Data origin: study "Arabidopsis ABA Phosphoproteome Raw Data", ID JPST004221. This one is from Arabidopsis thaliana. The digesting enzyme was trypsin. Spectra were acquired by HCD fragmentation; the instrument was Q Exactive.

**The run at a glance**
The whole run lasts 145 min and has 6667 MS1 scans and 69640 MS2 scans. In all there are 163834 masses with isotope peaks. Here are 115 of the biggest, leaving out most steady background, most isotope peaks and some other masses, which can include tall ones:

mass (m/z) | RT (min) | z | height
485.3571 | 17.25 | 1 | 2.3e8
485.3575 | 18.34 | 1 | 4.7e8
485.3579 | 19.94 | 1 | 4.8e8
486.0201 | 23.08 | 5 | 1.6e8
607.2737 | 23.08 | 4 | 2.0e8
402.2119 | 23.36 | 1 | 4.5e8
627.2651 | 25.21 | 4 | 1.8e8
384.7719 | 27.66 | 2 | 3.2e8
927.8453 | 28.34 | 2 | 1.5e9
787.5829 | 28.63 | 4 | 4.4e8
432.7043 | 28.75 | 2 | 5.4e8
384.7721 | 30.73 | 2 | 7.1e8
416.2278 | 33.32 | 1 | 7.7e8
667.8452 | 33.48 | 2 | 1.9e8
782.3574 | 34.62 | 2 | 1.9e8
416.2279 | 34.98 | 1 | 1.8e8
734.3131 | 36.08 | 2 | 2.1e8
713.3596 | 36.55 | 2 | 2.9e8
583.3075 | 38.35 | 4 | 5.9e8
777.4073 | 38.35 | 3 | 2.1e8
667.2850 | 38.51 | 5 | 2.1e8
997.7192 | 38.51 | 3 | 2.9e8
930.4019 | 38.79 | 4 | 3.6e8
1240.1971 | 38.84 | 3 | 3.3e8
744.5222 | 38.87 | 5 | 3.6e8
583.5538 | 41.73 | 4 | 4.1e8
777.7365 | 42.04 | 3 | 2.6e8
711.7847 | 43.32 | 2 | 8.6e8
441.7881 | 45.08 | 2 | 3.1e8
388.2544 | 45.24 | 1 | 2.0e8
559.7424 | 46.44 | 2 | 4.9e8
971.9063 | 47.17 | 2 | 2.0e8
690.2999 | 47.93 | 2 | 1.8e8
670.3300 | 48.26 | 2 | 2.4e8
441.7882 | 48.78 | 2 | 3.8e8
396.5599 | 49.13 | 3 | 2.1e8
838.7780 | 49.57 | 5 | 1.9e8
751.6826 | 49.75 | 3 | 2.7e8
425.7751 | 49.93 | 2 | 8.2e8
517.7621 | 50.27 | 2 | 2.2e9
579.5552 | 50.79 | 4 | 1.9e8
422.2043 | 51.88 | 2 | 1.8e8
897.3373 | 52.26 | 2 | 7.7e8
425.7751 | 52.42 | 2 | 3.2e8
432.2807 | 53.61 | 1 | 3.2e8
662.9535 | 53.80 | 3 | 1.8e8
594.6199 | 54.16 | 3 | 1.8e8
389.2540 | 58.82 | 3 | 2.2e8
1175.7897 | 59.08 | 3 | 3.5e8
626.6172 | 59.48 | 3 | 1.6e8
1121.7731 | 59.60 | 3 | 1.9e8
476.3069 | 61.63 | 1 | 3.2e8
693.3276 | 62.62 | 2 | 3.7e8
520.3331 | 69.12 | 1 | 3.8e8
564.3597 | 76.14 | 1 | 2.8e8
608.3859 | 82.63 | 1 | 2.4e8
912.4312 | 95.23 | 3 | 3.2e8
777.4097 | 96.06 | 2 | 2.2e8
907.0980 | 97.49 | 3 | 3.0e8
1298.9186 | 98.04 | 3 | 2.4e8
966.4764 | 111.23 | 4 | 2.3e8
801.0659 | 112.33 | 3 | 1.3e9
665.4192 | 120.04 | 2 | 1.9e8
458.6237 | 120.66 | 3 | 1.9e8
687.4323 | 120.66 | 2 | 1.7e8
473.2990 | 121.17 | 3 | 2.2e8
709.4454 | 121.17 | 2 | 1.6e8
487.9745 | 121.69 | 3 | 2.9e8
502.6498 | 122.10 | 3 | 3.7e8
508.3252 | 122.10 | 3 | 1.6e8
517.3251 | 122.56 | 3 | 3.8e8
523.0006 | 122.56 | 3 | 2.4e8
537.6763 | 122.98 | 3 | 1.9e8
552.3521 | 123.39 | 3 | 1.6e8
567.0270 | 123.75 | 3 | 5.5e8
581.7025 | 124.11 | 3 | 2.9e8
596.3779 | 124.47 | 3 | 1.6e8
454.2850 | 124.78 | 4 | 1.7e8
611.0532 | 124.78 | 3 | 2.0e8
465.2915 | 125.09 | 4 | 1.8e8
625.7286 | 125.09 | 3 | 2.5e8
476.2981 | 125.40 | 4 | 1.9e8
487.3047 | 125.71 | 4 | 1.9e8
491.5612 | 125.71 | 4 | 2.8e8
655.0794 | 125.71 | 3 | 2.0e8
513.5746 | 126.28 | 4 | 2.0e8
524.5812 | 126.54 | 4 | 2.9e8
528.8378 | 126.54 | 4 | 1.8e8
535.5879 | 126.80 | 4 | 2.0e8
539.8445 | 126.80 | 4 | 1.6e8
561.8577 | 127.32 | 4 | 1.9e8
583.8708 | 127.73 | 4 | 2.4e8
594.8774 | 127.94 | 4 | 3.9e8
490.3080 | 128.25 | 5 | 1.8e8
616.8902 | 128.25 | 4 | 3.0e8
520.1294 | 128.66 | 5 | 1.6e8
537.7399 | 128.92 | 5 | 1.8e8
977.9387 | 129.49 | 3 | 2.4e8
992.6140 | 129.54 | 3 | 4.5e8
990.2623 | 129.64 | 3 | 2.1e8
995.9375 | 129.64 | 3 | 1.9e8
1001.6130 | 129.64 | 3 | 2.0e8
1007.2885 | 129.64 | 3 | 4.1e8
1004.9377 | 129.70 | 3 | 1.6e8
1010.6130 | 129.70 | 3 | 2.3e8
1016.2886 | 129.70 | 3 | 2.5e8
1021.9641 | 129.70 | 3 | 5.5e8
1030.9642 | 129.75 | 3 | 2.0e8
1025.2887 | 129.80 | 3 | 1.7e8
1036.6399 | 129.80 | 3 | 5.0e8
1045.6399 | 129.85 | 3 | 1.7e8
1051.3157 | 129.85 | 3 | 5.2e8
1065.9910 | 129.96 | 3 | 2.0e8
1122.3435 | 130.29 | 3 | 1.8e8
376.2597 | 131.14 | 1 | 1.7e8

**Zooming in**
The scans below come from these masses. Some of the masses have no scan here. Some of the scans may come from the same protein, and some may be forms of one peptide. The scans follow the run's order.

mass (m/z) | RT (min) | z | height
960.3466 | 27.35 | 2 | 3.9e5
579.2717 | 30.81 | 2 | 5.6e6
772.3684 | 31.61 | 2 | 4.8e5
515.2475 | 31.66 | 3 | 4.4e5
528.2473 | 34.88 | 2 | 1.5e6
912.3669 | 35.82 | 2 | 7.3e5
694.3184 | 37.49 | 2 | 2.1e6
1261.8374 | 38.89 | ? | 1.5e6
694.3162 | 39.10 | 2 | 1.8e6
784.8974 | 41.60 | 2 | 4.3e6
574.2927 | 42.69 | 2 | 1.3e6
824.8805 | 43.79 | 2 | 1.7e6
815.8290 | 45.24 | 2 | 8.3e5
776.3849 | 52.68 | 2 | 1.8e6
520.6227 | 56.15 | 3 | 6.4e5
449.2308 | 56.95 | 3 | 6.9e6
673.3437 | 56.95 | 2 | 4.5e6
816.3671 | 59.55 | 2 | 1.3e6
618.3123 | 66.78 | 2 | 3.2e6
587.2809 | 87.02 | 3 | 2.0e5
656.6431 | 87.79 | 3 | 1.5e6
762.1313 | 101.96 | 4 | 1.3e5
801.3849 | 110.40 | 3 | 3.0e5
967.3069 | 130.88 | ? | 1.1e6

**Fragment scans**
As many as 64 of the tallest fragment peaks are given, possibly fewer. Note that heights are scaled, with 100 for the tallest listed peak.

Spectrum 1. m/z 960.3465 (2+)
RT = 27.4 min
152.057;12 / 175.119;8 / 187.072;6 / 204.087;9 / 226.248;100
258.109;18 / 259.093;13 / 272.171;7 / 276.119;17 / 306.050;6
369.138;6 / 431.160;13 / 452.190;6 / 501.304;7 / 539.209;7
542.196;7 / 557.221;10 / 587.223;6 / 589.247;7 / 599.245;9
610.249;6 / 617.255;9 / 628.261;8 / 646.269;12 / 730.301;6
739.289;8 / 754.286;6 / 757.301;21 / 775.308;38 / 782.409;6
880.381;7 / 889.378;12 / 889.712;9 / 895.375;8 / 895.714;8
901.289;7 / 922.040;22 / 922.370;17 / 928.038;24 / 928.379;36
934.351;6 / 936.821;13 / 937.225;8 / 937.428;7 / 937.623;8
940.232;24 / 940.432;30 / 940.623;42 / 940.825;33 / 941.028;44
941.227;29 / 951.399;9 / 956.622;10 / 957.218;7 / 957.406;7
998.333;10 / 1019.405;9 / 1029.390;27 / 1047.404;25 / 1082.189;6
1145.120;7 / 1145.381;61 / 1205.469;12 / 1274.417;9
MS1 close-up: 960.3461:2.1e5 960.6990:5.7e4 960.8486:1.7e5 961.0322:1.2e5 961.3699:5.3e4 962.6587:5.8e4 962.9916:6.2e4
Peak annotations:
- 187.072: b2
- 258.109: b3
- 259.093: y2-NH3
- 276.119: y2
- 431.160: int. PM(ox)DA
- 557.221: b6-H2O
- 617.255: y6-H3PO4
- 628.261: b7-H2O
- 646.269: b7
- 757.301: b8-H2O
- 775.308: b8
- 901.289: y8
- 1019.405: b10
- 1047.404: y10-H3PO4
- 1145.381: y10
- 1205.469: b12
- 1274.417: y11
First choice: GEASTEAEPM(ox)DASS(ph)NAQE
Est. probability: 55%
Could also be: GEASTEAEPM(ox)DAS(ph)SNAQE, probability 35%
The site of the modification is ambiguous.

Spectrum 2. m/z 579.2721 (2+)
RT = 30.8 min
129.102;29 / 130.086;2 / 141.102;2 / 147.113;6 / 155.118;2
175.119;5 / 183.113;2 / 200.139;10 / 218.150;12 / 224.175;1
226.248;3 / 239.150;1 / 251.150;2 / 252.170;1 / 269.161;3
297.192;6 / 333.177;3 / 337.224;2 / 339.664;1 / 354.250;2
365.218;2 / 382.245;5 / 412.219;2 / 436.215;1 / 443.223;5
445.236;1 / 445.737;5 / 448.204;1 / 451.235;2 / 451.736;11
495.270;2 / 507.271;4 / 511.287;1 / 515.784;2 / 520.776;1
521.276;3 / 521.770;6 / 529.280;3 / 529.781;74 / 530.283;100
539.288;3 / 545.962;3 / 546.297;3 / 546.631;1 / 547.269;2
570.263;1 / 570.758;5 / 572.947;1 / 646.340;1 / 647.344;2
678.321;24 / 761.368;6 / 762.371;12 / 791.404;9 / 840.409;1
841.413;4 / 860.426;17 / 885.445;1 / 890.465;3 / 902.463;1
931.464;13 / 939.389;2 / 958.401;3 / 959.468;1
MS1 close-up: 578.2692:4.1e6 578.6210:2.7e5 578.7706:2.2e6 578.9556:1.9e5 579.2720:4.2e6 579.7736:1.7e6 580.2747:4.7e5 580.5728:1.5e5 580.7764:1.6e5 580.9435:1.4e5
Peak annotations:
- 175.119: y1
- 183.113: b2-NH3
- 200.139: b2
- 269.161: b3-H3PO4
- 339.664: y5^2
- 382.245: b4-H3PO4
- 443.223: b8-H3PO4^2
- 530.283: precursor-H3PO4^2
- 570.263: precursor-H2O^2
- 570.758: precursor-NH3^2
- 678.321: y5
- 791.404: y6
- 860.426: y7-H3PO4
- 885.445: b8-H3PO4
- 931.464: y8-H3PO4
- 958.401: y7
First choice: KAS(ph)LPNYER
Est. probability: 99%

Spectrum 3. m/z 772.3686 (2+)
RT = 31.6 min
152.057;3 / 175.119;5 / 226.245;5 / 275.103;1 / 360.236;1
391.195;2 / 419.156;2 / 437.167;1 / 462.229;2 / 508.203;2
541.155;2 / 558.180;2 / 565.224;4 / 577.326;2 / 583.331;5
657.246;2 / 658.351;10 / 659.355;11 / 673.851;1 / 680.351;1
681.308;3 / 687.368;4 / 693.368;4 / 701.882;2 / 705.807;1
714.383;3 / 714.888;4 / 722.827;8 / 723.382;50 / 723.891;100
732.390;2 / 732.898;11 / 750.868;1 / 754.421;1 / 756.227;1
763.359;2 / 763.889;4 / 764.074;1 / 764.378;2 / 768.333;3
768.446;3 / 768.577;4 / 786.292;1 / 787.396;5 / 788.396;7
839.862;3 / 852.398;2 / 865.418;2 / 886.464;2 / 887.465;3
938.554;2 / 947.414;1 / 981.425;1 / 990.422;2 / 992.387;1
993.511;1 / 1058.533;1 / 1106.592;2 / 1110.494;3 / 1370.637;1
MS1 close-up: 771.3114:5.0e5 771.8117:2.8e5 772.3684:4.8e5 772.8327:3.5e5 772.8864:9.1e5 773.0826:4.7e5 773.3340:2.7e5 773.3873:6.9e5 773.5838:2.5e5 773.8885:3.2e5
Peak annotations:
- 175.119: y1
- 275.103: b2-H2O
- 360.236: y3
- 419.156: b4-H2O
- 437.167: b4
- 508.203: b5
- 565.224: b6
- 577.326: y13-H3PO4^2
- 583.331: y6-H3PO4
- 681.308: y6
- 723.382: precursor-H3PO4^2
- 763.359: precursor-H2O^2
- 768.446: y8-H3PO4
- 938.554: y10-H3PO4
First choice: (ac)-SYSGAGLGKPGS(ph)GKR
Est. probability: 99%

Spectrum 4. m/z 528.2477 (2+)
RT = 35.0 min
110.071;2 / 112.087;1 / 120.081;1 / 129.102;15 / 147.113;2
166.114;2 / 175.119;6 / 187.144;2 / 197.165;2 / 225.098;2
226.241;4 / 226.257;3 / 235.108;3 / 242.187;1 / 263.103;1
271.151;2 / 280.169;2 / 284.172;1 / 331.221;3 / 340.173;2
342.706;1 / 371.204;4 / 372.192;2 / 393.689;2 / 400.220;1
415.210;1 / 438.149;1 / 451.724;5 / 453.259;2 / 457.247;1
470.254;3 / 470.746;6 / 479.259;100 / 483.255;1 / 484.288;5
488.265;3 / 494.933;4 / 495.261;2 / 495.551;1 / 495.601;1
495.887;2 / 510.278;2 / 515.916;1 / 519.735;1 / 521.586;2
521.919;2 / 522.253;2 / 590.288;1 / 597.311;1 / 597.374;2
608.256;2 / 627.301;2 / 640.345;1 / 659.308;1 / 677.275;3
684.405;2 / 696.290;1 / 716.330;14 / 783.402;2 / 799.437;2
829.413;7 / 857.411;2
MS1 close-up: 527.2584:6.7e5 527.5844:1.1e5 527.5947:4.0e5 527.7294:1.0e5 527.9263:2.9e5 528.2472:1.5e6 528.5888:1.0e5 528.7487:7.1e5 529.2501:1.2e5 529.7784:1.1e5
Peak annotations:
- 110.071: immonium H
- 112.087: immonium R-NH3
- 120.081: immonium F
- 175.119: y1
- 242.187: b2
- 415.210: y7-H3PO4^2
- 479.259: precursor-H3PO4^2
- 519.735: precursor-NH3^2
- 590.288: y4
- 659.308: y5-H3PO4
- 716.330: y6-H3PO4
- 783.402: b7-H3PO4
- 829.413: y7-H3PO4
First choice: KIGS(ph)MFHR
Est. probability: 99%

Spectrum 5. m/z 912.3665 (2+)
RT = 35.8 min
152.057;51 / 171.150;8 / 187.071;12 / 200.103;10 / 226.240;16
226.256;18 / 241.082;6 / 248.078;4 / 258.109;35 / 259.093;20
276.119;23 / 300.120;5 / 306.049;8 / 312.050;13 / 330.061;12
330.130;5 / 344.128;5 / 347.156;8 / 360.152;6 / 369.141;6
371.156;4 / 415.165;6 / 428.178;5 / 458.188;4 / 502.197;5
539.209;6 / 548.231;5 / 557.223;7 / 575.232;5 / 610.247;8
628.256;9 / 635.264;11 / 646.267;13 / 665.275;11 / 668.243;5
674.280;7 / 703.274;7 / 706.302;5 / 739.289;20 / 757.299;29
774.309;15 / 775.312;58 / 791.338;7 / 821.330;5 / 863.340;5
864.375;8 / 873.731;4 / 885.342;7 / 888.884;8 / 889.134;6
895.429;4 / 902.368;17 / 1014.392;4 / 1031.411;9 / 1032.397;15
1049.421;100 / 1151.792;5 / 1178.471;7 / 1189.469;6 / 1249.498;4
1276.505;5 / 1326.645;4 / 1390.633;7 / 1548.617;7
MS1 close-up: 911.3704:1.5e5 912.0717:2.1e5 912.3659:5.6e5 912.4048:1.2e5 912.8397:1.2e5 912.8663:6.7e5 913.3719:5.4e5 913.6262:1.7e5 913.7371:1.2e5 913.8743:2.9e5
Peak annotations:
- 187.071: b2
- 200.103: int. AQ
- 258.109: b3
- 259.093: y2-NH3
- 276.119: y2
- 330.130: y3-NH3
- 344.128: int. PMD
- 347.156: y3
- 360.152: int. ASSN
- 415.165: int. PMDA
- 428.178: b5-H2O
- 502.197: int. PMDAS
- 548.231: y5
- 557.223: b6-H2O
- 575.232: b6
- 628.256: b7-H2O
- 635.264: y6
- 646.267: b7
- 706.302: y7
- 757.299: b8-H2O
- 775.312: b8
- 821.330: y8
- 1031.411: y10-H2O
- 1032.397: y10-NH3
- 1049.421: y10
- 1178.471: y11
- 1189.469: b12
- 1249.498: y12
- 1276.505: b13
- 1548.617: b16
First choice: GEASTEAEPMDASSNAQE
Est. probability: 99%

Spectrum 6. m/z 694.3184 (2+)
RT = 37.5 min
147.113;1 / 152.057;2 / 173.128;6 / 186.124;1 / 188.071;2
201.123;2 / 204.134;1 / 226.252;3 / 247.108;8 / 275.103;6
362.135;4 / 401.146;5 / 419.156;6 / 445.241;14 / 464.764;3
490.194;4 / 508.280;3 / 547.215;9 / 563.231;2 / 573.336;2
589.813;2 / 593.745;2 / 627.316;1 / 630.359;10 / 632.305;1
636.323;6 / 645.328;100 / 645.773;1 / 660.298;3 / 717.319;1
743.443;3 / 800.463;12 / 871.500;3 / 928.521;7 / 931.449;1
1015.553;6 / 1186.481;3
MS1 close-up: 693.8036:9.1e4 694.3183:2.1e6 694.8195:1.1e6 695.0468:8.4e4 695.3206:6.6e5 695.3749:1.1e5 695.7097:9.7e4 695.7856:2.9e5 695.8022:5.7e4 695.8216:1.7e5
Peak annotations:
- 147.113: y1
- 186.124: y2-H2O
- 204.134: y2
- 275.103: b2-H3PO4
- 362.135: b3-H3PO4
- 419.156: b4-H3PO4
- 445.241: y5
- 464.764: y11^2
- 490.194: b5-H3PO4
- 508.280: y12^2
- 547.215: b6-H3PO4
- 573.336: y6
- 589.813: y13^2
- 630.359: y7
- 645.328: precursor-H3PO4^2
- 660.298: b7-H3PO4
- 717.319: b8-H3PO4
- 743.443: y8
- 800.463: y9
- 871.500: y10
- 928.521: y11
- 1015.553: y12
First choice: (ac)-S(ph)YSGAGLGKPGSGK
Est. probability: 99%

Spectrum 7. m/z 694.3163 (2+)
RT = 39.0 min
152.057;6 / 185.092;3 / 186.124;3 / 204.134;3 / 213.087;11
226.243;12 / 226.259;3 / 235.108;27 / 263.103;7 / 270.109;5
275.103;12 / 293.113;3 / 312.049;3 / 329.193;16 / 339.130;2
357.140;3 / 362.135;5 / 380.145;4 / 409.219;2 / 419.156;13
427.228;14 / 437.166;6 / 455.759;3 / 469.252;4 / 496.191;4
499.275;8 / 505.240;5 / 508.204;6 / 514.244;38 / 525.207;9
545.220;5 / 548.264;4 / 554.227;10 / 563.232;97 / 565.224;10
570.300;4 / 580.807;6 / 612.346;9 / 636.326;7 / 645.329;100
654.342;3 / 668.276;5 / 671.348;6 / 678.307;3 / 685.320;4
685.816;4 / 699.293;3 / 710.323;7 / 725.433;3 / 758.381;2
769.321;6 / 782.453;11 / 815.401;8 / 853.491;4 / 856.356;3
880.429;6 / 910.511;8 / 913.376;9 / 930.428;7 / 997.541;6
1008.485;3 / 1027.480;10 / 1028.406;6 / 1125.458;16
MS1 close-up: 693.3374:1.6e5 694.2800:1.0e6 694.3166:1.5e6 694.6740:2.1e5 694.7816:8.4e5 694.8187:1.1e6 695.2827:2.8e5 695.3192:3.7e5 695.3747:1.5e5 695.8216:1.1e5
Relative to scan 3, the neutral mass is about 156.10 Da lighter. Shared peaks include that scan's b4, b5 and b6. Shifted by that mass: scan 3's y3 to 204.134 (y2 here), y6 to 525.207 (y5 here).
Peak annotations:
- 186.124: y2-H2O
- 204.134: y2
- 275.103: b2-H2O
- 293.113: b2
- 362.135: b3-H2O
- 380.145: b3
- 419.156: b4-H2O
- 427.228: y5-H3PO4
- 437.166: b4
- 455.759: y11-H3PO4^2
- 499.275: y12-H3PO4^2
- 508.204: b5
- 525.207: y5
- 548.264: y12^2
- 565.224: b6
- 580.807: y13-H3PO4^2
- 612.346: y7-H3PO4
- 645.329: precursor-H3PO4^2
- 678.307: b7
- 710.323: y7
- 725.433: y8-H3PO4
- 782.453: y9-H3PO4
- 853.491: y10-H3PO4
- 880.429: y9
- 910.511: y11-H3PO4
- 997.541: y12-H3PO4
- 1008.485: y11
First choice: (ac)-SYSGAGLGKPGS(ph)GK
Est. probability: 99%

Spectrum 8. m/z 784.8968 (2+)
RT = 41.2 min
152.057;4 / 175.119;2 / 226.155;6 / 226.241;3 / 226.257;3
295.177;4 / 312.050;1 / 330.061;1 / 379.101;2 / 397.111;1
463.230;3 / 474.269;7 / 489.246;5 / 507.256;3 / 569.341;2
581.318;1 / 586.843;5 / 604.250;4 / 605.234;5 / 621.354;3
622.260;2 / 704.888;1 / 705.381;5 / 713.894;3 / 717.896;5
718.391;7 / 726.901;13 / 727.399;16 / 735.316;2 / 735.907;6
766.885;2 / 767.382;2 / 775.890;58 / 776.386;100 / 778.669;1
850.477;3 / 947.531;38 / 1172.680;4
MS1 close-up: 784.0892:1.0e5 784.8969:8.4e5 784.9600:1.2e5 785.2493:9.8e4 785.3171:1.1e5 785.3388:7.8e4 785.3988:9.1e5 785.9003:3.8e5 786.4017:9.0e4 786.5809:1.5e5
Peak annotations:
- 175.119: y1
- 226.155: int. PK
- 379.101: b3-H2O
- 397.111: b3
- 474.269: y9^2
- 569.341: y5
- 586.843: y11^2
- 604.250: b5-H2O
- 605.234: b5-NH3
- 621.354: y12-H3PO4^2
- 622.260: b5
- 718.391: b7-H3PO4
- 735.907: precursor-H3PO4^2
- 775.890: precursor-H2O^2
- 776.386: precursor-NH3^2
- 850.477: y8
- 947.531: y9
- 1172.680: y11
First choice: QTS(ph)PKPPPSPSPLR
Est. probability: 98%

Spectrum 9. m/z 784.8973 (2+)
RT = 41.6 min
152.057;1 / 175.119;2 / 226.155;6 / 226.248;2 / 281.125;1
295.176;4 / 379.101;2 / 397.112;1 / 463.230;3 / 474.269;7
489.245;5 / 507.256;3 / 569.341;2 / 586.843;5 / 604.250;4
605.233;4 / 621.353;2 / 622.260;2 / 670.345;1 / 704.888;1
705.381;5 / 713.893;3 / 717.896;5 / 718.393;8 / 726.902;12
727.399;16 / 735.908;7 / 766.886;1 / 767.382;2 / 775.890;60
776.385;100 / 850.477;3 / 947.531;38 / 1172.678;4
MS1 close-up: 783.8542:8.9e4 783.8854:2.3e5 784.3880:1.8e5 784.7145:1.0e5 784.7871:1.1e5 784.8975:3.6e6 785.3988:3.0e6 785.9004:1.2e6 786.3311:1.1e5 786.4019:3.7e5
Same precursor as scan 8 and at about the same time. Recurring here: scan 8's b5, y1, y5, y8, y9, y9^2, y11 and y11^2.
Peak annotations:
- 175.119: y1
- 226.155: int. PK
- 379.101: b3-H2O
- 397.112: b3
- 474.269: y9^2
- 569.341: y5
- 586.843: y11^2
- 604.250: b5-H2O
- 605.233: b5-NH3
- 621.353: y12-H3PO4^2
- 622.260: b5
- 670.345: y12^2
- 718.393: b7-H3PO4
- 735.908: precursor-H3PO4^2
- 775.890: precursor-H2O^2
- 776.385: precursor-NH3^2
- 850.477: y8
- 947.531: y9
- 1172.678: y11
First choice: QTS(ph)PKPPPSPSPLR
Est. probability: 99%

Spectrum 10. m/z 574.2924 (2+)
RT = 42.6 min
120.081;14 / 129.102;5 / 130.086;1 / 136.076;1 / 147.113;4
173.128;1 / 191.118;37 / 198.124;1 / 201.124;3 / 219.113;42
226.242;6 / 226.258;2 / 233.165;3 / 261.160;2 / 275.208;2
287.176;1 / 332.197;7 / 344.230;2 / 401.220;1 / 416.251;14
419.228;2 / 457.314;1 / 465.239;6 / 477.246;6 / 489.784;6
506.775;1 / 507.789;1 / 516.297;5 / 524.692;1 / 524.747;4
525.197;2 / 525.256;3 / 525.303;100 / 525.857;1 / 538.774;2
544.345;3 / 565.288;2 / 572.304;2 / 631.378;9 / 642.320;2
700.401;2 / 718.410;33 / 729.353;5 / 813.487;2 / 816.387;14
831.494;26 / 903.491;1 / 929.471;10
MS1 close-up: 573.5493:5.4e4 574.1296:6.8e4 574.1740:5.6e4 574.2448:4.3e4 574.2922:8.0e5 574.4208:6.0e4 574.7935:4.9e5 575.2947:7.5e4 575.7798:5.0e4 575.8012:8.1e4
Peak annotations:
- 120.081: immonium F
- 129.102: y1-H2O
- 130.086: y1-NH3
- 147.113: y1
- 173.128: int. LS-CO
- 191.118: a2
- 201.124: int. LS
- 219.113: b2
- 233.165: int. FL-CO
- 261.160: int. FL
- 275.208: y2
- 332.197: b3
- 344.230: y3-H3PO4
- 401.220: b4-H2O
- 416.251: y8-H3PO4^2
- 419.228: b4
- 457.314: y4-H3PO4
- 465.239: y8^2
- 489.784: y9-H3PO4^2
- 525.303: precursor-H3PO4^2
- 538.774: y9^2
- 544.345: y5-H3PO4
- 565.288: precursor-H2O^2
- 631.378: y6-H3PO4
- 642.320: y5
- 718.410: y7-H3PO4
- 729.353: y6
- 816.387: y7
- 831.494: y8-H3PO4
- 903.491: b9-H3PO4
- 929.471: y8
First choice: AFLSSSLS(ph)KK
Est. probability: 85%
Could also be: AFLSSS(ph)LSKK, probability 10%
The site of the modification is ambiguous.

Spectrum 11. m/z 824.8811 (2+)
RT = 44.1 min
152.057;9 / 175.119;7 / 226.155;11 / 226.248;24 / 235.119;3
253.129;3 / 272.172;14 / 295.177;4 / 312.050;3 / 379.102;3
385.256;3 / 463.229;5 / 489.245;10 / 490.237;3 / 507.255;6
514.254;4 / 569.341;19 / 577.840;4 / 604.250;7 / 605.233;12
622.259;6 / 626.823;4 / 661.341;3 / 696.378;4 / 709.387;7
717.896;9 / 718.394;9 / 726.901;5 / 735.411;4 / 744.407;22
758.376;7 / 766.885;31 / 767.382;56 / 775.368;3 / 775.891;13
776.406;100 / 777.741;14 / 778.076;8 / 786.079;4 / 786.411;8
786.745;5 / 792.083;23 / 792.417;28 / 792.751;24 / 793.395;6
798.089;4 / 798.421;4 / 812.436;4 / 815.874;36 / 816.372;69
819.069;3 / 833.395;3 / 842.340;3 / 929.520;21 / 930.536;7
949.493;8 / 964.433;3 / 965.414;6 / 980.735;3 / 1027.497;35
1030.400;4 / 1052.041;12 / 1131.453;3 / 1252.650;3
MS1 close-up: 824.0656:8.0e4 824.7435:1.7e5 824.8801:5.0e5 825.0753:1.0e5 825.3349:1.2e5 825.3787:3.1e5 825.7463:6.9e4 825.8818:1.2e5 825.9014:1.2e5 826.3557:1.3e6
Compared with scan 9, the neutral mass is about 79.97 Da heavier. Recurring here: scan 9's b5, y1 and y5. Shifted by that mass, divided by the ion's charge: that scan's y9 to 1027.497, y9^2 to 514.254, y11 to 1252.650, y11^2 to 626.823.
Peak annotations:
- 175.119: y1
- 379.102: b3-H2O
- 385.256: y3
- 514.254: y9^2
- 569.341: y5
- 577.840: y11-H3PO4^2
- 604.250: b5-H2O
- 605.233: b5-NH3
- 622.259: b5
- 626.823: y11^2
- 661.341: y12-H3PO4^2
- 718.394: b7-H3PO4
- 735.411: y7-H3PO4
- 775.891: precursor-H3PO4^2
- 815.874: precursor-H2O^2
- 816.372: b7
- 833.395: y7
- 929.520: y9-H3PO4
- 1027.497: y9
- 1252.650: y11
First choice: QTS(ph)PKPPPS(ph)PSPLR
Est. probability: 95%

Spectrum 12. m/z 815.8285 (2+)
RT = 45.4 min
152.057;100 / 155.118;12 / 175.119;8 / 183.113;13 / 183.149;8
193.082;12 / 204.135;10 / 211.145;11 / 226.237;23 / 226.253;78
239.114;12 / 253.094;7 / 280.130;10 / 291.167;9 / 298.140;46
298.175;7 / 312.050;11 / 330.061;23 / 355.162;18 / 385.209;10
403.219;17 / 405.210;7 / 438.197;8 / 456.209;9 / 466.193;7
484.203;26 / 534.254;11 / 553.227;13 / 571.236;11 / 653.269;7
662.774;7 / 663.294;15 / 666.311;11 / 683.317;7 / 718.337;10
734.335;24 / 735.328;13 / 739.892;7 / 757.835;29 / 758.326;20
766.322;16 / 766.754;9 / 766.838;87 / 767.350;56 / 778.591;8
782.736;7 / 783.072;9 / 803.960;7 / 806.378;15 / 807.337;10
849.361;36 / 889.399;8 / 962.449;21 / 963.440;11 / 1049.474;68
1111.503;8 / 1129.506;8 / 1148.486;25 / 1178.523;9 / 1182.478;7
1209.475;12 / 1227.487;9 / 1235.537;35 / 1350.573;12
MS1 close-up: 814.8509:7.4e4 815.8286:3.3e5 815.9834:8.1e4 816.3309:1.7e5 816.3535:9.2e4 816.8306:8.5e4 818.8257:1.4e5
Peak annotations:
- 183.113: b2-H3PO4
- 204.135: y2
- 253.094: a2
- 291.167: y3
- 298.140: b3-H3PO4
- 355.162: b4-H3PO4
- 405.210: y4
- 484.203: b5-H3PO4
- 534.254: y5
- 571.236: b6-H3PO4
- 663.294: y6
- 734.335: y7
- 766.838: precursor-H3PO4^2
- 849.361: y8
- 962.449: y9
- 1049.474: y10
- 1178.523: y11
- 1235.537: y12
- 1350.573: y13
First choice: S(ph)LDGESLDAEENSGK
Est. probability: 99%

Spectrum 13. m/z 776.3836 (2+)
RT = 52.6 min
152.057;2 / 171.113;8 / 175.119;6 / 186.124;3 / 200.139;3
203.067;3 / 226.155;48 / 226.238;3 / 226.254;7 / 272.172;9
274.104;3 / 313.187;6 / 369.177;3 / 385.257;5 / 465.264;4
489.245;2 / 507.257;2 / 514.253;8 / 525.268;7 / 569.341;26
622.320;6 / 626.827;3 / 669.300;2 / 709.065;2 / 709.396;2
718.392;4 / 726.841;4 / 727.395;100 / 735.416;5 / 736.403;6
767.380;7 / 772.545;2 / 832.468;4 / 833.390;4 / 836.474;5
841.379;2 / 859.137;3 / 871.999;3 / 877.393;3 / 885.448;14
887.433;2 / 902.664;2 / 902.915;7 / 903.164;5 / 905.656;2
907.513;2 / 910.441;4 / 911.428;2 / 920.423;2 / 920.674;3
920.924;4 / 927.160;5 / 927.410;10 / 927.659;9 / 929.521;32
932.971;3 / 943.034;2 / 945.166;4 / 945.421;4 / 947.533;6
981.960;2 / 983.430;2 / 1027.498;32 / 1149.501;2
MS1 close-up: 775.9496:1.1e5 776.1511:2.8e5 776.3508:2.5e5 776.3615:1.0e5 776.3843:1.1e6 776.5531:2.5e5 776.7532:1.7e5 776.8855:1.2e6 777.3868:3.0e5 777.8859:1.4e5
Compared with scan 11, this peptide measures about 96.99 Da lighter. Shared peaks include scan 11's y1, y3, y5, y7, y9, y9^2 and y11^2. Moved by the same mass: that scan's b5 to 525.268.
Peak annotations:
- 175.119: y1
- 226.155: int. PK
- 313.187: int. SPK
- 385.257: y3
- 465.264: y9-H3PO4^2
- 507.257: b5-H2O
- 514.253: y9^2
- 525.268: b5
- 569.341: y5
- 622.320: b6
- 626.827: y11^2
- 727.395: precursor-H3PO4^2
- 735.416: y7-H3PO4
- 767.380: precursor-H2O^2
- 832.468: y8-H3PO4
- 833.390: y7
- 885.448: b9-H3PO4
- 929.521: y9-H3PO4
- 983.430: b9
- 1027.498: y9
- 1149.501: b11-H2O
First choice: (pyro)-QTSPKPPPS(ph)PSPLR
Est. probability: 99%

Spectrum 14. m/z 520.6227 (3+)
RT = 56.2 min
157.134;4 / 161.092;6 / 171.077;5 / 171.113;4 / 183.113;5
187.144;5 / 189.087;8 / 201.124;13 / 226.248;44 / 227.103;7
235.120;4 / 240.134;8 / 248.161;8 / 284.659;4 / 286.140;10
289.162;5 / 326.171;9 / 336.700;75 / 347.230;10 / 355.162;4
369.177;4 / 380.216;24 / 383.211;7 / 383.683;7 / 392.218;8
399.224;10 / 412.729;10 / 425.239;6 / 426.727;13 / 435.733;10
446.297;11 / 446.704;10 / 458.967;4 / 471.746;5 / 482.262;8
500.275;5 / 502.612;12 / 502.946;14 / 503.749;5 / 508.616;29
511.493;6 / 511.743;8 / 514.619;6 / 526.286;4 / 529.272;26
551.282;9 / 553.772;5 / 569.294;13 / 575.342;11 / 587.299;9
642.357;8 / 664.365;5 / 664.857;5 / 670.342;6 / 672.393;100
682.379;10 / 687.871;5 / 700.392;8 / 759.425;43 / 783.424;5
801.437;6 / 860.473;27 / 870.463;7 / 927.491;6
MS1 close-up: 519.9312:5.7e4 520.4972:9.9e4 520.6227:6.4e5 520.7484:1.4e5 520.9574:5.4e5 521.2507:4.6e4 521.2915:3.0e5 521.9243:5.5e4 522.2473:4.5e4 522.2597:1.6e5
Peak annotations:
- 161.092: int. TS-CO
- 171.077: int. TS-H2O
- 183.113: int. LS-H2O
- 189.087: int. TS
- 201.124: int. LS
- 227.103: int. PE
- 240.134: b2-H2O
- 248.161: y2
- 286.140: int. TSP
- 326.171: int. PEV
- 336.700: y6^2
- 347.230: y3
- 369.177: b3-H2O
- 380.216: y7^2
- 392.218: b7-H2O^2
- 399.224: int. LTSP
- 425.239: int. PEVV
- 435.733: b8-H2O^2
- 446.297: y4
- 482.262: b4-H2O
- 500.275: b4
- 514.619: precursor-H2O^3
- 526.286: int. PEVVT
- 569.294: b5-H2O
- 575.342: y5
- 587.299: b5
- 672.393: y6
- 682.379: b6-H2O
- 700.392: b6
- 759.425: y7
- 783.424: b7-H2O
- 801.437: b7
- 860.473: y8
- 870.463: b8-H2O
First choice: EKELSLTSPEVVTK
Est. probability: 99%

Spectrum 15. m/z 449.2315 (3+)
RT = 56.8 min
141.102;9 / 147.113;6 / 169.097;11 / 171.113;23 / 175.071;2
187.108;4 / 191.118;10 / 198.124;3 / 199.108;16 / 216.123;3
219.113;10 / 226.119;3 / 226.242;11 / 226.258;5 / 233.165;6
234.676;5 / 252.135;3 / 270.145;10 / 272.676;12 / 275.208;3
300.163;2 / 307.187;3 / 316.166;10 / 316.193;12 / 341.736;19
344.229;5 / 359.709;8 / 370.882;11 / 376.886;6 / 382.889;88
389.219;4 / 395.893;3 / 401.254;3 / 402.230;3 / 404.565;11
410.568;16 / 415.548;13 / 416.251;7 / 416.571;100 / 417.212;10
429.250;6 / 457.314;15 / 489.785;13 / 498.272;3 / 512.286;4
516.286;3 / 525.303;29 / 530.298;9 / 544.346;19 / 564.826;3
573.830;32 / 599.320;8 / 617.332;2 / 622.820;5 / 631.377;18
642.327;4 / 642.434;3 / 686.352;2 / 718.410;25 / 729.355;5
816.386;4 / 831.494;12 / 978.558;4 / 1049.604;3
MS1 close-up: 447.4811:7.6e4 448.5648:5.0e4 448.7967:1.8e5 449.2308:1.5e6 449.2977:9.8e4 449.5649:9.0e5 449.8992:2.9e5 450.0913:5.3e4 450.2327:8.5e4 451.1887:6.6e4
Against scan 10, this peptide measures about 198.10 Da heavier. Recurring here: scan 10's y1, y2, y5, y6 and y7. Shifted by that mass: scan 10's b2 to 417.212 (b4 here), b3 to 530.298 (b5 here), b4 to 617.332 (b6 here).
Peak annotations:
- 141.102: int. PA-CO
- 147.113: y1
- 169.097: int. PA
- 171.113: a2
- 175.071: int. SS
- 191.118: int. AF-CO
- 199.108: b2
- 219.113: int. AF
- 252.135: b3-H2O
- 270.145: b3
- 272.676: y5-H3PO4^2
- 275.208: y2
- 316.166: int. PAF
- 316.193: y6-H3PO4^2
- 344.229: y3-H3PO4
- 359.709: y7-H3PO4^2
- 389.219: a4
- 415.548: y11^3
- 416.251: y8-H3PO4^2
- 416.571: precursor-H3PO4^3
- 417.212: b4
- 429.250: int. PAFL
- 457.314: y4-H3PO4
- 489.785: y9-H3PO4^2
- 512.286: b5-H2O
- 516.286: int. PAFLS
- 525.303: y10-H3PO4^2
- 530.298: b5
- 544.346: y5-H3PO4
- 573.830: y11-H3PO4^2
- 599.320: b6-H2O
- 617.332: b6
- 622.820: y11^2
- 631.377: y6-H3PO4
- 642.327: y5
- 686.352: b7-H2O
- 718.410: y7-H3PO4
- 729.355: y6
- 816.386: y7
- 831.494: y8-H3PO4
- 978.558: y9-H3PO4
- 1049.604: y10-H3PO4
First choice: TPAFLSSSLS(ph)KK
Est. probability: 90%
Could also be: TPAFLSSS(ph)LSKK, probability 10%
The site of the modification is ambiguous.

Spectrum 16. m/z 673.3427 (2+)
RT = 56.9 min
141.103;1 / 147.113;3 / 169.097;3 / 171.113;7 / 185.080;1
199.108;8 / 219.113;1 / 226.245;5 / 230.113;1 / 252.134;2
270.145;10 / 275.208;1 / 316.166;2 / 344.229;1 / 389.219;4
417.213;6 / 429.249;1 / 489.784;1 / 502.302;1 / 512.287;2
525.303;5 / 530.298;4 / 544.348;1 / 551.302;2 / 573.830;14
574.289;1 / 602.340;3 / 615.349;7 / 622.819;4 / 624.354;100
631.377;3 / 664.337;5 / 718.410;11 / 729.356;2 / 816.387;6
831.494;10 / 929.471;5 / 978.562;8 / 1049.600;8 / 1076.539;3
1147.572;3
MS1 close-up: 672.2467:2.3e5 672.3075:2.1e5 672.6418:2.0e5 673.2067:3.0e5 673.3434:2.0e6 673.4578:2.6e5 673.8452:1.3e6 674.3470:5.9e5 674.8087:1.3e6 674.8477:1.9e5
Same neutral mass as scan 15, in a different charge state and at about the same time. Shared peaks include scan 15's b3, b4, b5, y1, y2, y6, y7 and y11^2.
Peak annotations:
- 141.103: int. PA-CO
- 147.113: y1
- 169.097: int. PA
- 171.113: a2
- 199.108: b2
- 219.113: int. AF
- 252.134: b3-H2O
- 270.145: b3
- 275.208: y2
- 316.166: int. PAF
- 344.229: y3-H3PO4
- 389.219: a4
- 417.213: b4
- 429.249: int. PAFL
- 489.784: y9-H3PO4^2
- 502.302: a5
- 512.287: b5-H2O
- 525.303: y10-H3PO4^2
- 530.298: b5
- 544.348: y5-H3PO4
- 551.302: b11-H3PO4^2
- 573.830: y11-H3PO4^2
- 574.289: y10^2
- 622.819: y11^2
- 624.354: precursor-H3PO4^2
- 631.377: y6-H3PO4
- 664.337: precursor-H2O^2
- 718.410: y7-H3PO4
- 729.356: y6
- 816.387: y7
- 831.494: y8-H3PO4
- 929.471: y8
- 978.562: y9-H3PO4
- 1049.600: y10-H3PO4
- 1076.539: y9
- 1147.572: y10
First choice: TPAFLSSSLS(ph)KK
Est. probability: 80%
Could also be: TPAFLSSS(ph)LSKK, probability 15%; TPAFLSS(ph)SLSKK, probability 5%
The site of the modification is ambiguous.

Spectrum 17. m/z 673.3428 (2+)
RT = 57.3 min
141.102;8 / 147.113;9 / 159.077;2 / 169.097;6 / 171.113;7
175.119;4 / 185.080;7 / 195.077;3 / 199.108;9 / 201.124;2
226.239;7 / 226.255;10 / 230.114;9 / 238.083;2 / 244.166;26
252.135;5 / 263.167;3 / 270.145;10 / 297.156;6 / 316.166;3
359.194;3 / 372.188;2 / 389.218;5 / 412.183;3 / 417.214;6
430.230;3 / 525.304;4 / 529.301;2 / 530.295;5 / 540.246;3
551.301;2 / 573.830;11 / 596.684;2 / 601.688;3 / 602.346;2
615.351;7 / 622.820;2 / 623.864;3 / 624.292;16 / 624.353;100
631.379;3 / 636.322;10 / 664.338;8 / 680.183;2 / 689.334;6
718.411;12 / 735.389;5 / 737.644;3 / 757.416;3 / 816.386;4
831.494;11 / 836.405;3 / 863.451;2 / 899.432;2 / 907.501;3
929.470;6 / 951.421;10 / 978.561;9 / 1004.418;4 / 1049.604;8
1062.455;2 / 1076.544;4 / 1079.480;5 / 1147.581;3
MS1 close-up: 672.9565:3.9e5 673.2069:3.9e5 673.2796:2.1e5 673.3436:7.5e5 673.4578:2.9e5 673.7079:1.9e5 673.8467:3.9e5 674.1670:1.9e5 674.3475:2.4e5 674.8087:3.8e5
Peak annotations:
- 141.102: int. PA-CO
- 147.113: y1
- 169.097: int. PA
- 171.113: a2
- 199.108: b2
- 201.124: int. LS
- 252.135: b3-H2O
- 270.145: b3
- 316.166: int. PAF
- 389.218: a4
- 417.214: b4
- 525.304: y10-H3PO4^2
- 530.295: b5
- 551.301: b11-H3PO4^2
- 573.830: y11-H3PO4^2
- 622.820: y11^2
- 624.353: precursor-H3PO4^2
- 631.379: y6-H3PO4
- 664.338: precursor-H2O^2
- 718.411: y7-H3PO4
- 816.386: y7
- 831.494: y8-H3PO4
- 929.470: y8
- 978.561: y9-H3PO4
- 1049.604: y10-H3PO4
- 1076.544: y9
- 1147.581: y10
First choice: TPAFLSSSLS(ph)KK
Est. probability: 45%
Could also be: TPAFLSS(ph)SLSKK, probability 25%; TPAFLSSS(ph)LSKK, probability 20%; TPAFLS(ph)SSLSKK, probability 5%
The site of the modification is ambiguous.

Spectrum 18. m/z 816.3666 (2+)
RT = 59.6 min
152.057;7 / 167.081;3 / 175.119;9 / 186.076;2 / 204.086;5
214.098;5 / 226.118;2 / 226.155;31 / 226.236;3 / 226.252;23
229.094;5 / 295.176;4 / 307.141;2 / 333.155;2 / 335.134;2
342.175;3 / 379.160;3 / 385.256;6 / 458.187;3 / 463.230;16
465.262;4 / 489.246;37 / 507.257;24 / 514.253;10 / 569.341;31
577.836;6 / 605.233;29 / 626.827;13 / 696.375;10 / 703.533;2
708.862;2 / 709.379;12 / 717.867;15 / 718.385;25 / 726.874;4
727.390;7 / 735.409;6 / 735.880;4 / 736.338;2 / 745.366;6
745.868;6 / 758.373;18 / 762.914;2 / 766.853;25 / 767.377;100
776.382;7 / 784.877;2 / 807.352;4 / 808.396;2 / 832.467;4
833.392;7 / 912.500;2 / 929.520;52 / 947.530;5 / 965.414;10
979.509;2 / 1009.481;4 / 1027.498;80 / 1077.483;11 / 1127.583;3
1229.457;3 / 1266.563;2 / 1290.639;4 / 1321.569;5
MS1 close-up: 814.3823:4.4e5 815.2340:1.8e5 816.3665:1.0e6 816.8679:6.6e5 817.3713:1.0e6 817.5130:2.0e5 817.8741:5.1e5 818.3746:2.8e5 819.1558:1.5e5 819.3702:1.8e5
Relative to scan 13, this peptide measures about 79.97 Da heavier. The peaks in common include that scan's y1, y3, y5, y7, y9, y9^2 and y11^2. Shifted by that mass: scan 13's b5 to 605.233.
Peak annotations:
- 175.119: y1
- 226.155: int. PK
- 379.160: b4-H3PO4
- 385.256: y3
- 465.262: y9-H3PO4^2
- 507.257: b5-H3PO4
- 514.253: y9^2
- 569.341: y5
- 577.836: y11-H3PO4^2
- 605.233: b5
- 626.827: y11^2
- 735.409: y7-H3PO4
- 736.338: y6
- 767.377: precursor-H3PO4^2
- 832.467: y8-H3PO4
- 833.392: y7
- 929.520: y9-H3PO4
- 965.414: b9-H3PO4
- 1009.481: y9-H2O
- 1027.498: y9
- 1229.457: b11-H2O
First choice: (pyro)-QTS(ph)PKPPPS(ph)PSPLR
Est. probability: 80%
Could also be: (pyro)-QT(ph)SPKPPPS(ph)PSPLR, probability 20%
The site of the modification is ambiguous.

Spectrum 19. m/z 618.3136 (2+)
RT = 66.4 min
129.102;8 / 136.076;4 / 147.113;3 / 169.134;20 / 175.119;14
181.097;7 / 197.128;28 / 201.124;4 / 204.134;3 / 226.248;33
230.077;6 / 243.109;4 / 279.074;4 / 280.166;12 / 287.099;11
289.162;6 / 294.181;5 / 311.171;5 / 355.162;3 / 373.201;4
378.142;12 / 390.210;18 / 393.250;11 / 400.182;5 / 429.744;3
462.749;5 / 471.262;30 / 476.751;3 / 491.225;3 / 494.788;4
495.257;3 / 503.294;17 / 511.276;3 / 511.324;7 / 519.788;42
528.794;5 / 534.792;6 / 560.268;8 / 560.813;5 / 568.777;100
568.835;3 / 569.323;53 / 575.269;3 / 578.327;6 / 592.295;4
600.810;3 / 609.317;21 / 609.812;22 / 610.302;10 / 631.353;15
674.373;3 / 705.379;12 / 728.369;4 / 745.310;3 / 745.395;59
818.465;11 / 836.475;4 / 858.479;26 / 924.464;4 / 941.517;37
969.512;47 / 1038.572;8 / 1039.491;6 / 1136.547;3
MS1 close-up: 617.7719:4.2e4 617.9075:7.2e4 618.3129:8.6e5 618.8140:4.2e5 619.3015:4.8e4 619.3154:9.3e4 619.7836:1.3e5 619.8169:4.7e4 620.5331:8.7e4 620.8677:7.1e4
Peak annotations:
- 169.134: a2
- 175.119: y1
- 197.128: b2
- 243.109: int. NQ
- 279.074: int. PT(ph)
- 280.166: b3-H3PO4
- 289.162: y2
- 373.201: y6^2
- 378.142: b3
- 390.210: y3
- 393.250: b4-H3PO4
- 429.744: y7^2
- 471.262: y8-H3PO4^2
- 491.225: b4
- 503.294: y4
- 519.788: y9-H3PO4^2
- 560.268: y9-NH3^2
- 568.777: y9^2
- 569.323: precursor-H3PO4^2
- 631.353: y5
- 728.369: y6-NH3
- 745.395: y6
- 858.479: y7
- 941.517: y8-H3PO4
- 1038.572: y9-H3PO4
- 1039.491: y8
- 1136.547: y9
First choice: VPT(ph)INQLTNR
Est. probability: 99%

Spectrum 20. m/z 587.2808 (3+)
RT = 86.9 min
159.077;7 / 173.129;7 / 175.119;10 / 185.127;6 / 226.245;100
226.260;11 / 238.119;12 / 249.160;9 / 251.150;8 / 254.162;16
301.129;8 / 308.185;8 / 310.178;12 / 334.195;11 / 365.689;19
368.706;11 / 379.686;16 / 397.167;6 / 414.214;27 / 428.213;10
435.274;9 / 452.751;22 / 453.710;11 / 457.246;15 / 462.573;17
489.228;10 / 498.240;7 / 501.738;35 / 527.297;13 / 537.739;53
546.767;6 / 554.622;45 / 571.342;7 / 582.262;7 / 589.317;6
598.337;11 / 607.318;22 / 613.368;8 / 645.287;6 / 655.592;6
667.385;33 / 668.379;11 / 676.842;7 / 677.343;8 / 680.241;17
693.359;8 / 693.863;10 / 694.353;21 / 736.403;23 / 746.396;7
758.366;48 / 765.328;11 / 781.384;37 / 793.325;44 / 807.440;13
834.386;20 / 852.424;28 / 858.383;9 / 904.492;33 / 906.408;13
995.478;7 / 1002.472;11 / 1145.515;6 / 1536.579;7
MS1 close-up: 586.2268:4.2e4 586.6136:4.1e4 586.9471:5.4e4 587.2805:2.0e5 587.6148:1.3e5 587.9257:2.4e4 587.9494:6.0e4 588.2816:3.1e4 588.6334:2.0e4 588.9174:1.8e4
Peak annotations:
- 185.127: int. LA
- 249.160: a2
- 251.150: int. HL
- 301.129: int. YH
- 310.178: y2
- 334.195: y5^2
- 368.706: y6-H3PO4^2
- 379.686: b6^2
- 414.214: b3
- 428.213: b7^2
- 452.751: y8-H3PO4^2
- 457.246: y3
- 498.240: b9-H3PO4^2
- 501.738: y8^2
- 527.297: b4
- 546.767: b10-H3PO4^2
- 554.622: precursor-H3PO4^3
- 598.337: b5
- 667.385: y5
- 676.842: b12-H3PO4^2
- 677.343: b12-H3PO4^2 M+1
- 693.359: y12-H3PO4^2
- 693.863: y12-H3PO4^2 M+1
- 736.403: y6-H3PO4
- 758.366: b6
- 807.440: y7-H3PO4
- 834.386: y6
- 904.492: y8-H3PO4
- 995.478: b9-H3PO4
- 1002.472: y8
First choice: IYHLAC(cam)PAS(ph)PIFYK
Est. probability: 99%

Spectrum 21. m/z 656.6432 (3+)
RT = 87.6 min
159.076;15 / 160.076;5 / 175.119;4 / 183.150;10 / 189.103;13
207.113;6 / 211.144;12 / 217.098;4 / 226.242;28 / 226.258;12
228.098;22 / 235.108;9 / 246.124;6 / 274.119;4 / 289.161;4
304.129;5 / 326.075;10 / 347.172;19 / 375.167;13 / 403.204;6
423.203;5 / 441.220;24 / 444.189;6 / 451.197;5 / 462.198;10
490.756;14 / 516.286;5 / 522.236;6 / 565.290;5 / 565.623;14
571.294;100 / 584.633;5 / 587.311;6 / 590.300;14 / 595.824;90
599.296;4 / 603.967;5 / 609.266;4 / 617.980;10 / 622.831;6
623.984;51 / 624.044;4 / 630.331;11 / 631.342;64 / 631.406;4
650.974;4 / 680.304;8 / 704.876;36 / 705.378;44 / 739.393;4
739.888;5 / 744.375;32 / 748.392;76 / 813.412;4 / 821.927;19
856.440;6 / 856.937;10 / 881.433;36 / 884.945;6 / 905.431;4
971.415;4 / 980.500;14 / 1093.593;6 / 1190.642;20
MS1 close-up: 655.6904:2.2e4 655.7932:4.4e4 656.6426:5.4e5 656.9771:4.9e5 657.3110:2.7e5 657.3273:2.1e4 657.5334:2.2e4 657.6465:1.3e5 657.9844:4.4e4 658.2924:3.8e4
Peak annotations:
- 159.076: b2
- 175.119: y1
- 183.150: int. PI-CO
- 207.113: int. FS-CO
- 211.144: int. PI
- 217.098: int. FS-H2O
- 228.098: b3-H3PO4
- 235.108: int. FS
- 289.161: y2
- 326.075: b3
- 375.167: b4-H3PO4
- 403.204: y3
- 441.220: y7^2
- 462.198: b5-H3PO4
- 490.756: y8^2
- 516.286: y4
- 587.311: y10-NH3^2
- 595.824: y10^2
- 609.266: b6-H3PO4
- 622.831: y11-NH3^2
- 623.984: precursor-H3PO4^3
- 630.331: y5
- 631.342: y11^2
- 650.974: precursor-NH3^3
- 680.304: b7-H3PO4
- 704.876: y12^2
- 705.378: y12^2 M+1
- 739.393: y13-H2O^2
- 739.888: y13-H2O^2 M+1
- 744.375: y6
- 748.392: y13^2
- 813.412: y14-NH3^2
- 821.927: y14^2
- 856.440: y15-H3PO4^2
- 856.937: y15-H3PO4^2 M+1
- 881.433: y7
- 884.945: y16-H3PO4^2
- 905.431: y15^2
- 980.500: y8
- 1093.593: y9
- 1190.642: y10
First choice: TGS(ph)FSFAPIVHNNINNR
Est. probability: 99%

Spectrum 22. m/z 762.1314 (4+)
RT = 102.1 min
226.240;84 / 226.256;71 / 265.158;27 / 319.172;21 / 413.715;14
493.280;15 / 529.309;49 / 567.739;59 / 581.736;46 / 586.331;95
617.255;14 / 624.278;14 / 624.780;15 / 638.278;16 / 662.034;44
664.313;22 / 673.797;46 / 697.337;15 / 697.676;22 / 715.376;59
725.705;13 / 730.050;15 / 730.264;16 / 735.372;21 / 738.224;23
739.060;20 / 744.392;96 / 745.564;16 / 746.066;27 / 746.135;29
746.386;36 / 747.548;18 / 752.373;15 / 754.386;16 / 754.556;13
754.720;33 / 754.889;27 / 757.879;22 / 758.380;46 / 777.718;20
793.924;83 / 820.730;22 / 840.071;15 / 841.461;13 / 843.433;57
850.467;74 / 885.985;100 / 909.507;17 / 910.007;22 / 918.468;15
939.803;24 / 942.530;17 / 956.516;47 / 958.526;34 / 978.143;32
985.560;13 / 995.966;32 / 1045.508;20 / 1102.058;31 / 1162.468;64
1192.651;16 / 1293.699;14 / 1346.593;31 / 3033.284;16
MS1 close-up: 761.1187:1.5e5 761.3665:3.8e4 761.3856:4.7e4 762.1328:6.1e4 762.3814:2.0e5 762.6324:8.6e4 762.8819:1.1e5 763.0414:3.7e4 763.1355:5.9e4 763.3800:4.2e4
Peak annotations:
- 265.158: y5^2
- 319.172: y3
- 529.309: y5
- 581.736: b10^2
- 586.331: y6
- 638.278: b11^2
- 664.313: b18^3
- 673.797: b12^2
- 697.337: b19^3
- 697.676: b19^3 M+1
- 715.376: y7
- 730.264: b6
- 744.392: y14^2
- 746.135: precursor-CH4SO^4
- 746.386: precursor-CH4SO^4 M+1
- 757.879: precursor-NH3^4
- 777.718: b21^3
- 793.924: y15^2
- 820.730: b22^3
- 841.461: y16-H2O^2
- 843.433: y8
- 850.467: y16^2
- 885.985: y17^2
- 939.803: y26^3
- 942.530: y18^2
- 956.516: y9
- 978.143: y27^3
- 995.966: b18^2
- 1045.508: b19^2
- 1162.468: b10
- 1192.651: y11
- 1293.699: y12
- 1346.593: b12
First choice: IDM(ox)GC(cam)HIDGFIALVGHTHVLQEGPLSGR
Est. probability: 99%

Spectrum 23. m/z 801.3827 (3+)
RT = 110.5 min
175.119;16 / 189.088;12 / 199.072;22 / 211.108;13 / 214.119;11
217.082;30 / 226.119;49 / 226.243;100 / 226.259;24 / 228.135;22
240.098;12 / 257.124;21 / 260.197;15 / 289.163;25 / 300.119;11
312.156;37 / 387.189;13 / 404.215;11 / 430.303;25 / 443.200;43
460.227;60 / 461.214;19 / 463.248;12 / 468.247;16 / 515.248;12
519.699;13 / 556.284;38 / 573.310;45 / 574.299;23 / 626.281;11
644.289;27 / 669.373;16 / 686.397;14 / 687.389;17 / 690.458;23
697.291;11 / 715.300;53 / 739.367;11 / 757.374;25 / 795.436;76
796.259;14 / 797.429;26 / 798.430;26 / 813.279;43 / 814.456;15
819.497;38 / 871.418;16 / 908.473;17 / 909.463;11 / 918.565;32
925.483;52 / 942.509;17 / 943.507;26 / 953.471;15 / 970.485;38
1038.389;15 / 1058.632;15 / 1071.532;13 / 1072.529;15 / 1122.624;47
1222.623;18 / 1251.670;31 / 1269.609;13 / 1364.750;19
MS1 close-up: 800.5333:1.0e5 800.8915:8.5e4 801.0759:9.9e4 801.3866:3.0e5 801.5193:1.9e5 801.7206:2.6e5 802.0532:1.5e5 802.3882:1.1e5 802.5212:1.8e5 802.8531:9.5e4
Peak annotations:
- 199.072: b2-NH3
- 260.197: y2
- 430.303: y4
- 468.247: int. PQLE
- 690.458: y6
- 715.300: b7-H3PO4
- 795.436: y14^2
- 796.259: b7-NH3
- 813.279: b7
- 819.497: y7
- 918.565: y8
- 1038.389: b9
- 1058.632: y10-CH4SO
- 1122.624: y10
- 1251.670: y11
- 1364.750: y12
First choice: TNSS(ph)SQQPQLEGM(ox)VEFIGLLK
Est. probability: 30%
Could also be: TNSSS(ph)QQPQLEGM(ox)VEFIGLLK, probability 25%; TNS(ph)SSQQPQLEGM(ox)VEFIGLLK, probability 25%; T(ph)NSSSQQPQLEGM(ox)VEFIGLLK, probability 10%
The site of the modification is ambiguous.
Probably co-isolated: DTLGQEINVTC(cam)EVQQLLGNNR (3+), giving y1 175.119, b2 217.082, y2 289.163, b4 387.189, y4 460.227, b5 515.248, y5 573.310, b6 644.289, y6 686.397, b7 757.374, y7 814.456, b8 871.418, y8 942.509, b9 970.485, b10 1071.532

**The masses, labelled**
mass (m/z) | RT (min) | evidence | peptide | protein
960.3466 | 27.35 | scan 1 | GEASTEAEPM(ox)DASS(ph)NAQE (site uncertain) | EBP1
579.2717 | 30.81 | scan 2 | KAS(ph)LPNYER | hypothetical protein (A0A7G2F8U3)
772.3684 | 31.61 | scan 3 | (ac)-SYSGAGLGKPGS(ph)GKR | AGD12
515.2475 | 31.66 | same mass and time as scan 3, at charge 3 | (ac)-SYSGAGLGKPGS(ph)GKR | AGD12
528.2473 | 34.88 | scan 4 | KIGS(ph)MFHR | NTMC2T6.1
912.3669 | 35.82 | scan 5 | GEASTEAEPMDASSNAQE | EBP1
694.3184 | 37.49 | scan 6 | (ac)-S(ph)YSGAGLGKPGSGK | AGD12
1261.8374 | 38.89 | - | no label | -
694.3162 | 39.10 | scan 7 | (ac)-SYSGAGLGKPGS(ph)GK | AGD12
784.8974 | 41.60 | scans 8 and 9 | QTS(ph)PKPPPSPSPLR | UXS5
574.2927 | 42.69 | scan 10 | AFLSSSLS(ph)KK (site uncertain) | AGD12
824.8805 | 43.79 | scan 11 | QTS(ph)PKPPPS(ph)PSPLR | UXS5
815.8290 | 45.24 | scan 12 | S(ph)LDGESLDAEENSGK | NTMC2T6.1
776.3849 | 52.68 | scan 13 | (pyro)-QTSPKPPPS(ph)PSPLR | UXS5
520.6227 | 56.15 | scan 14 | EKELSLTSPEVVTK | EBP1
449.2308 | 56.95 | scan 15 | TPAFLSSSLS(ph)KK (site uncertain) | AGD12
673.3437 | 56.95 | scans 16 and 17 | TPAFLSSSLS(ph)KK (site uncertain) | AGD12
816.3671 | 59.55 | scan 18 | (pyro)-QTS(ph)PKPPPS(ph)PSPLR (site uncertain) | UXS5
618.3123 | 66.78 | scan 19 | VPT(ph)INQLTNR | hypothetical protein (A0A7G2F8U3)
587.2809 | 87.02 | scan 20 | IYHLAC(cam)PAS(ph)PIFYK | UXS5 (or a close relative)
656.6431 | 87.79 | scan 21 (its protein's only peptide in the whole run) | TGS(ph)FSFAPIVHNNINNR | ABIL4 (rests on one peptide)
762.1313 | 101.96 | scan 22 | IDM(ox)GC(cam)HIDGFIALVGHTHVLQEGPLSGR | EBP1
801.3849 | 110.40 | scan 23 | TNSS(ph)SQQPQLEGM(ox)VEFIGLLK (site uncertain) | AGD12
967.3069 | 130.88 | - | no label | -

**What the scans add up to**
- Scans 1, 5, 14 and 22: 3 peptides of ERBB-3 BINDING PROTEIN 1 (EBP1, Q96327). These scans cover residues 9-22, 110-137 and 375-392 of its 392 residues.
- Scans 2 and 19: 2 peptides of hypothetical protein (AT9943_LOCUS19509, A0A7G2F8U3). These scans cover residues 84-92 and 272-281 of its 420 residues.
- Scans 3, 6, 7, 10, 15, 16, 17 and 23: 5 peptides of ADP-ribosylation factor GTPase-activating protein AGD12 (AGD12, Q9FVJ3). These scans cover residues 2-16, 146-157 and 164-184 of its 337 residues.
- Scans 4 and 12: 2 peptides of C2 domain-containing protein At1g53590 (NTMC2T6.1, Q93XX4). These scans cover residues 521-528 and 579-593 of its 751 residues.
- Scans 8, 9, 11, 13, 18 and 20: 2 peptides of UDP-glucuronic acid decarboxylase 5 (UXS5, Q9SN95). These scans cover residues 7-20 and 97-110 of its 341 residues. 1 of the peptides could also come from a close relative.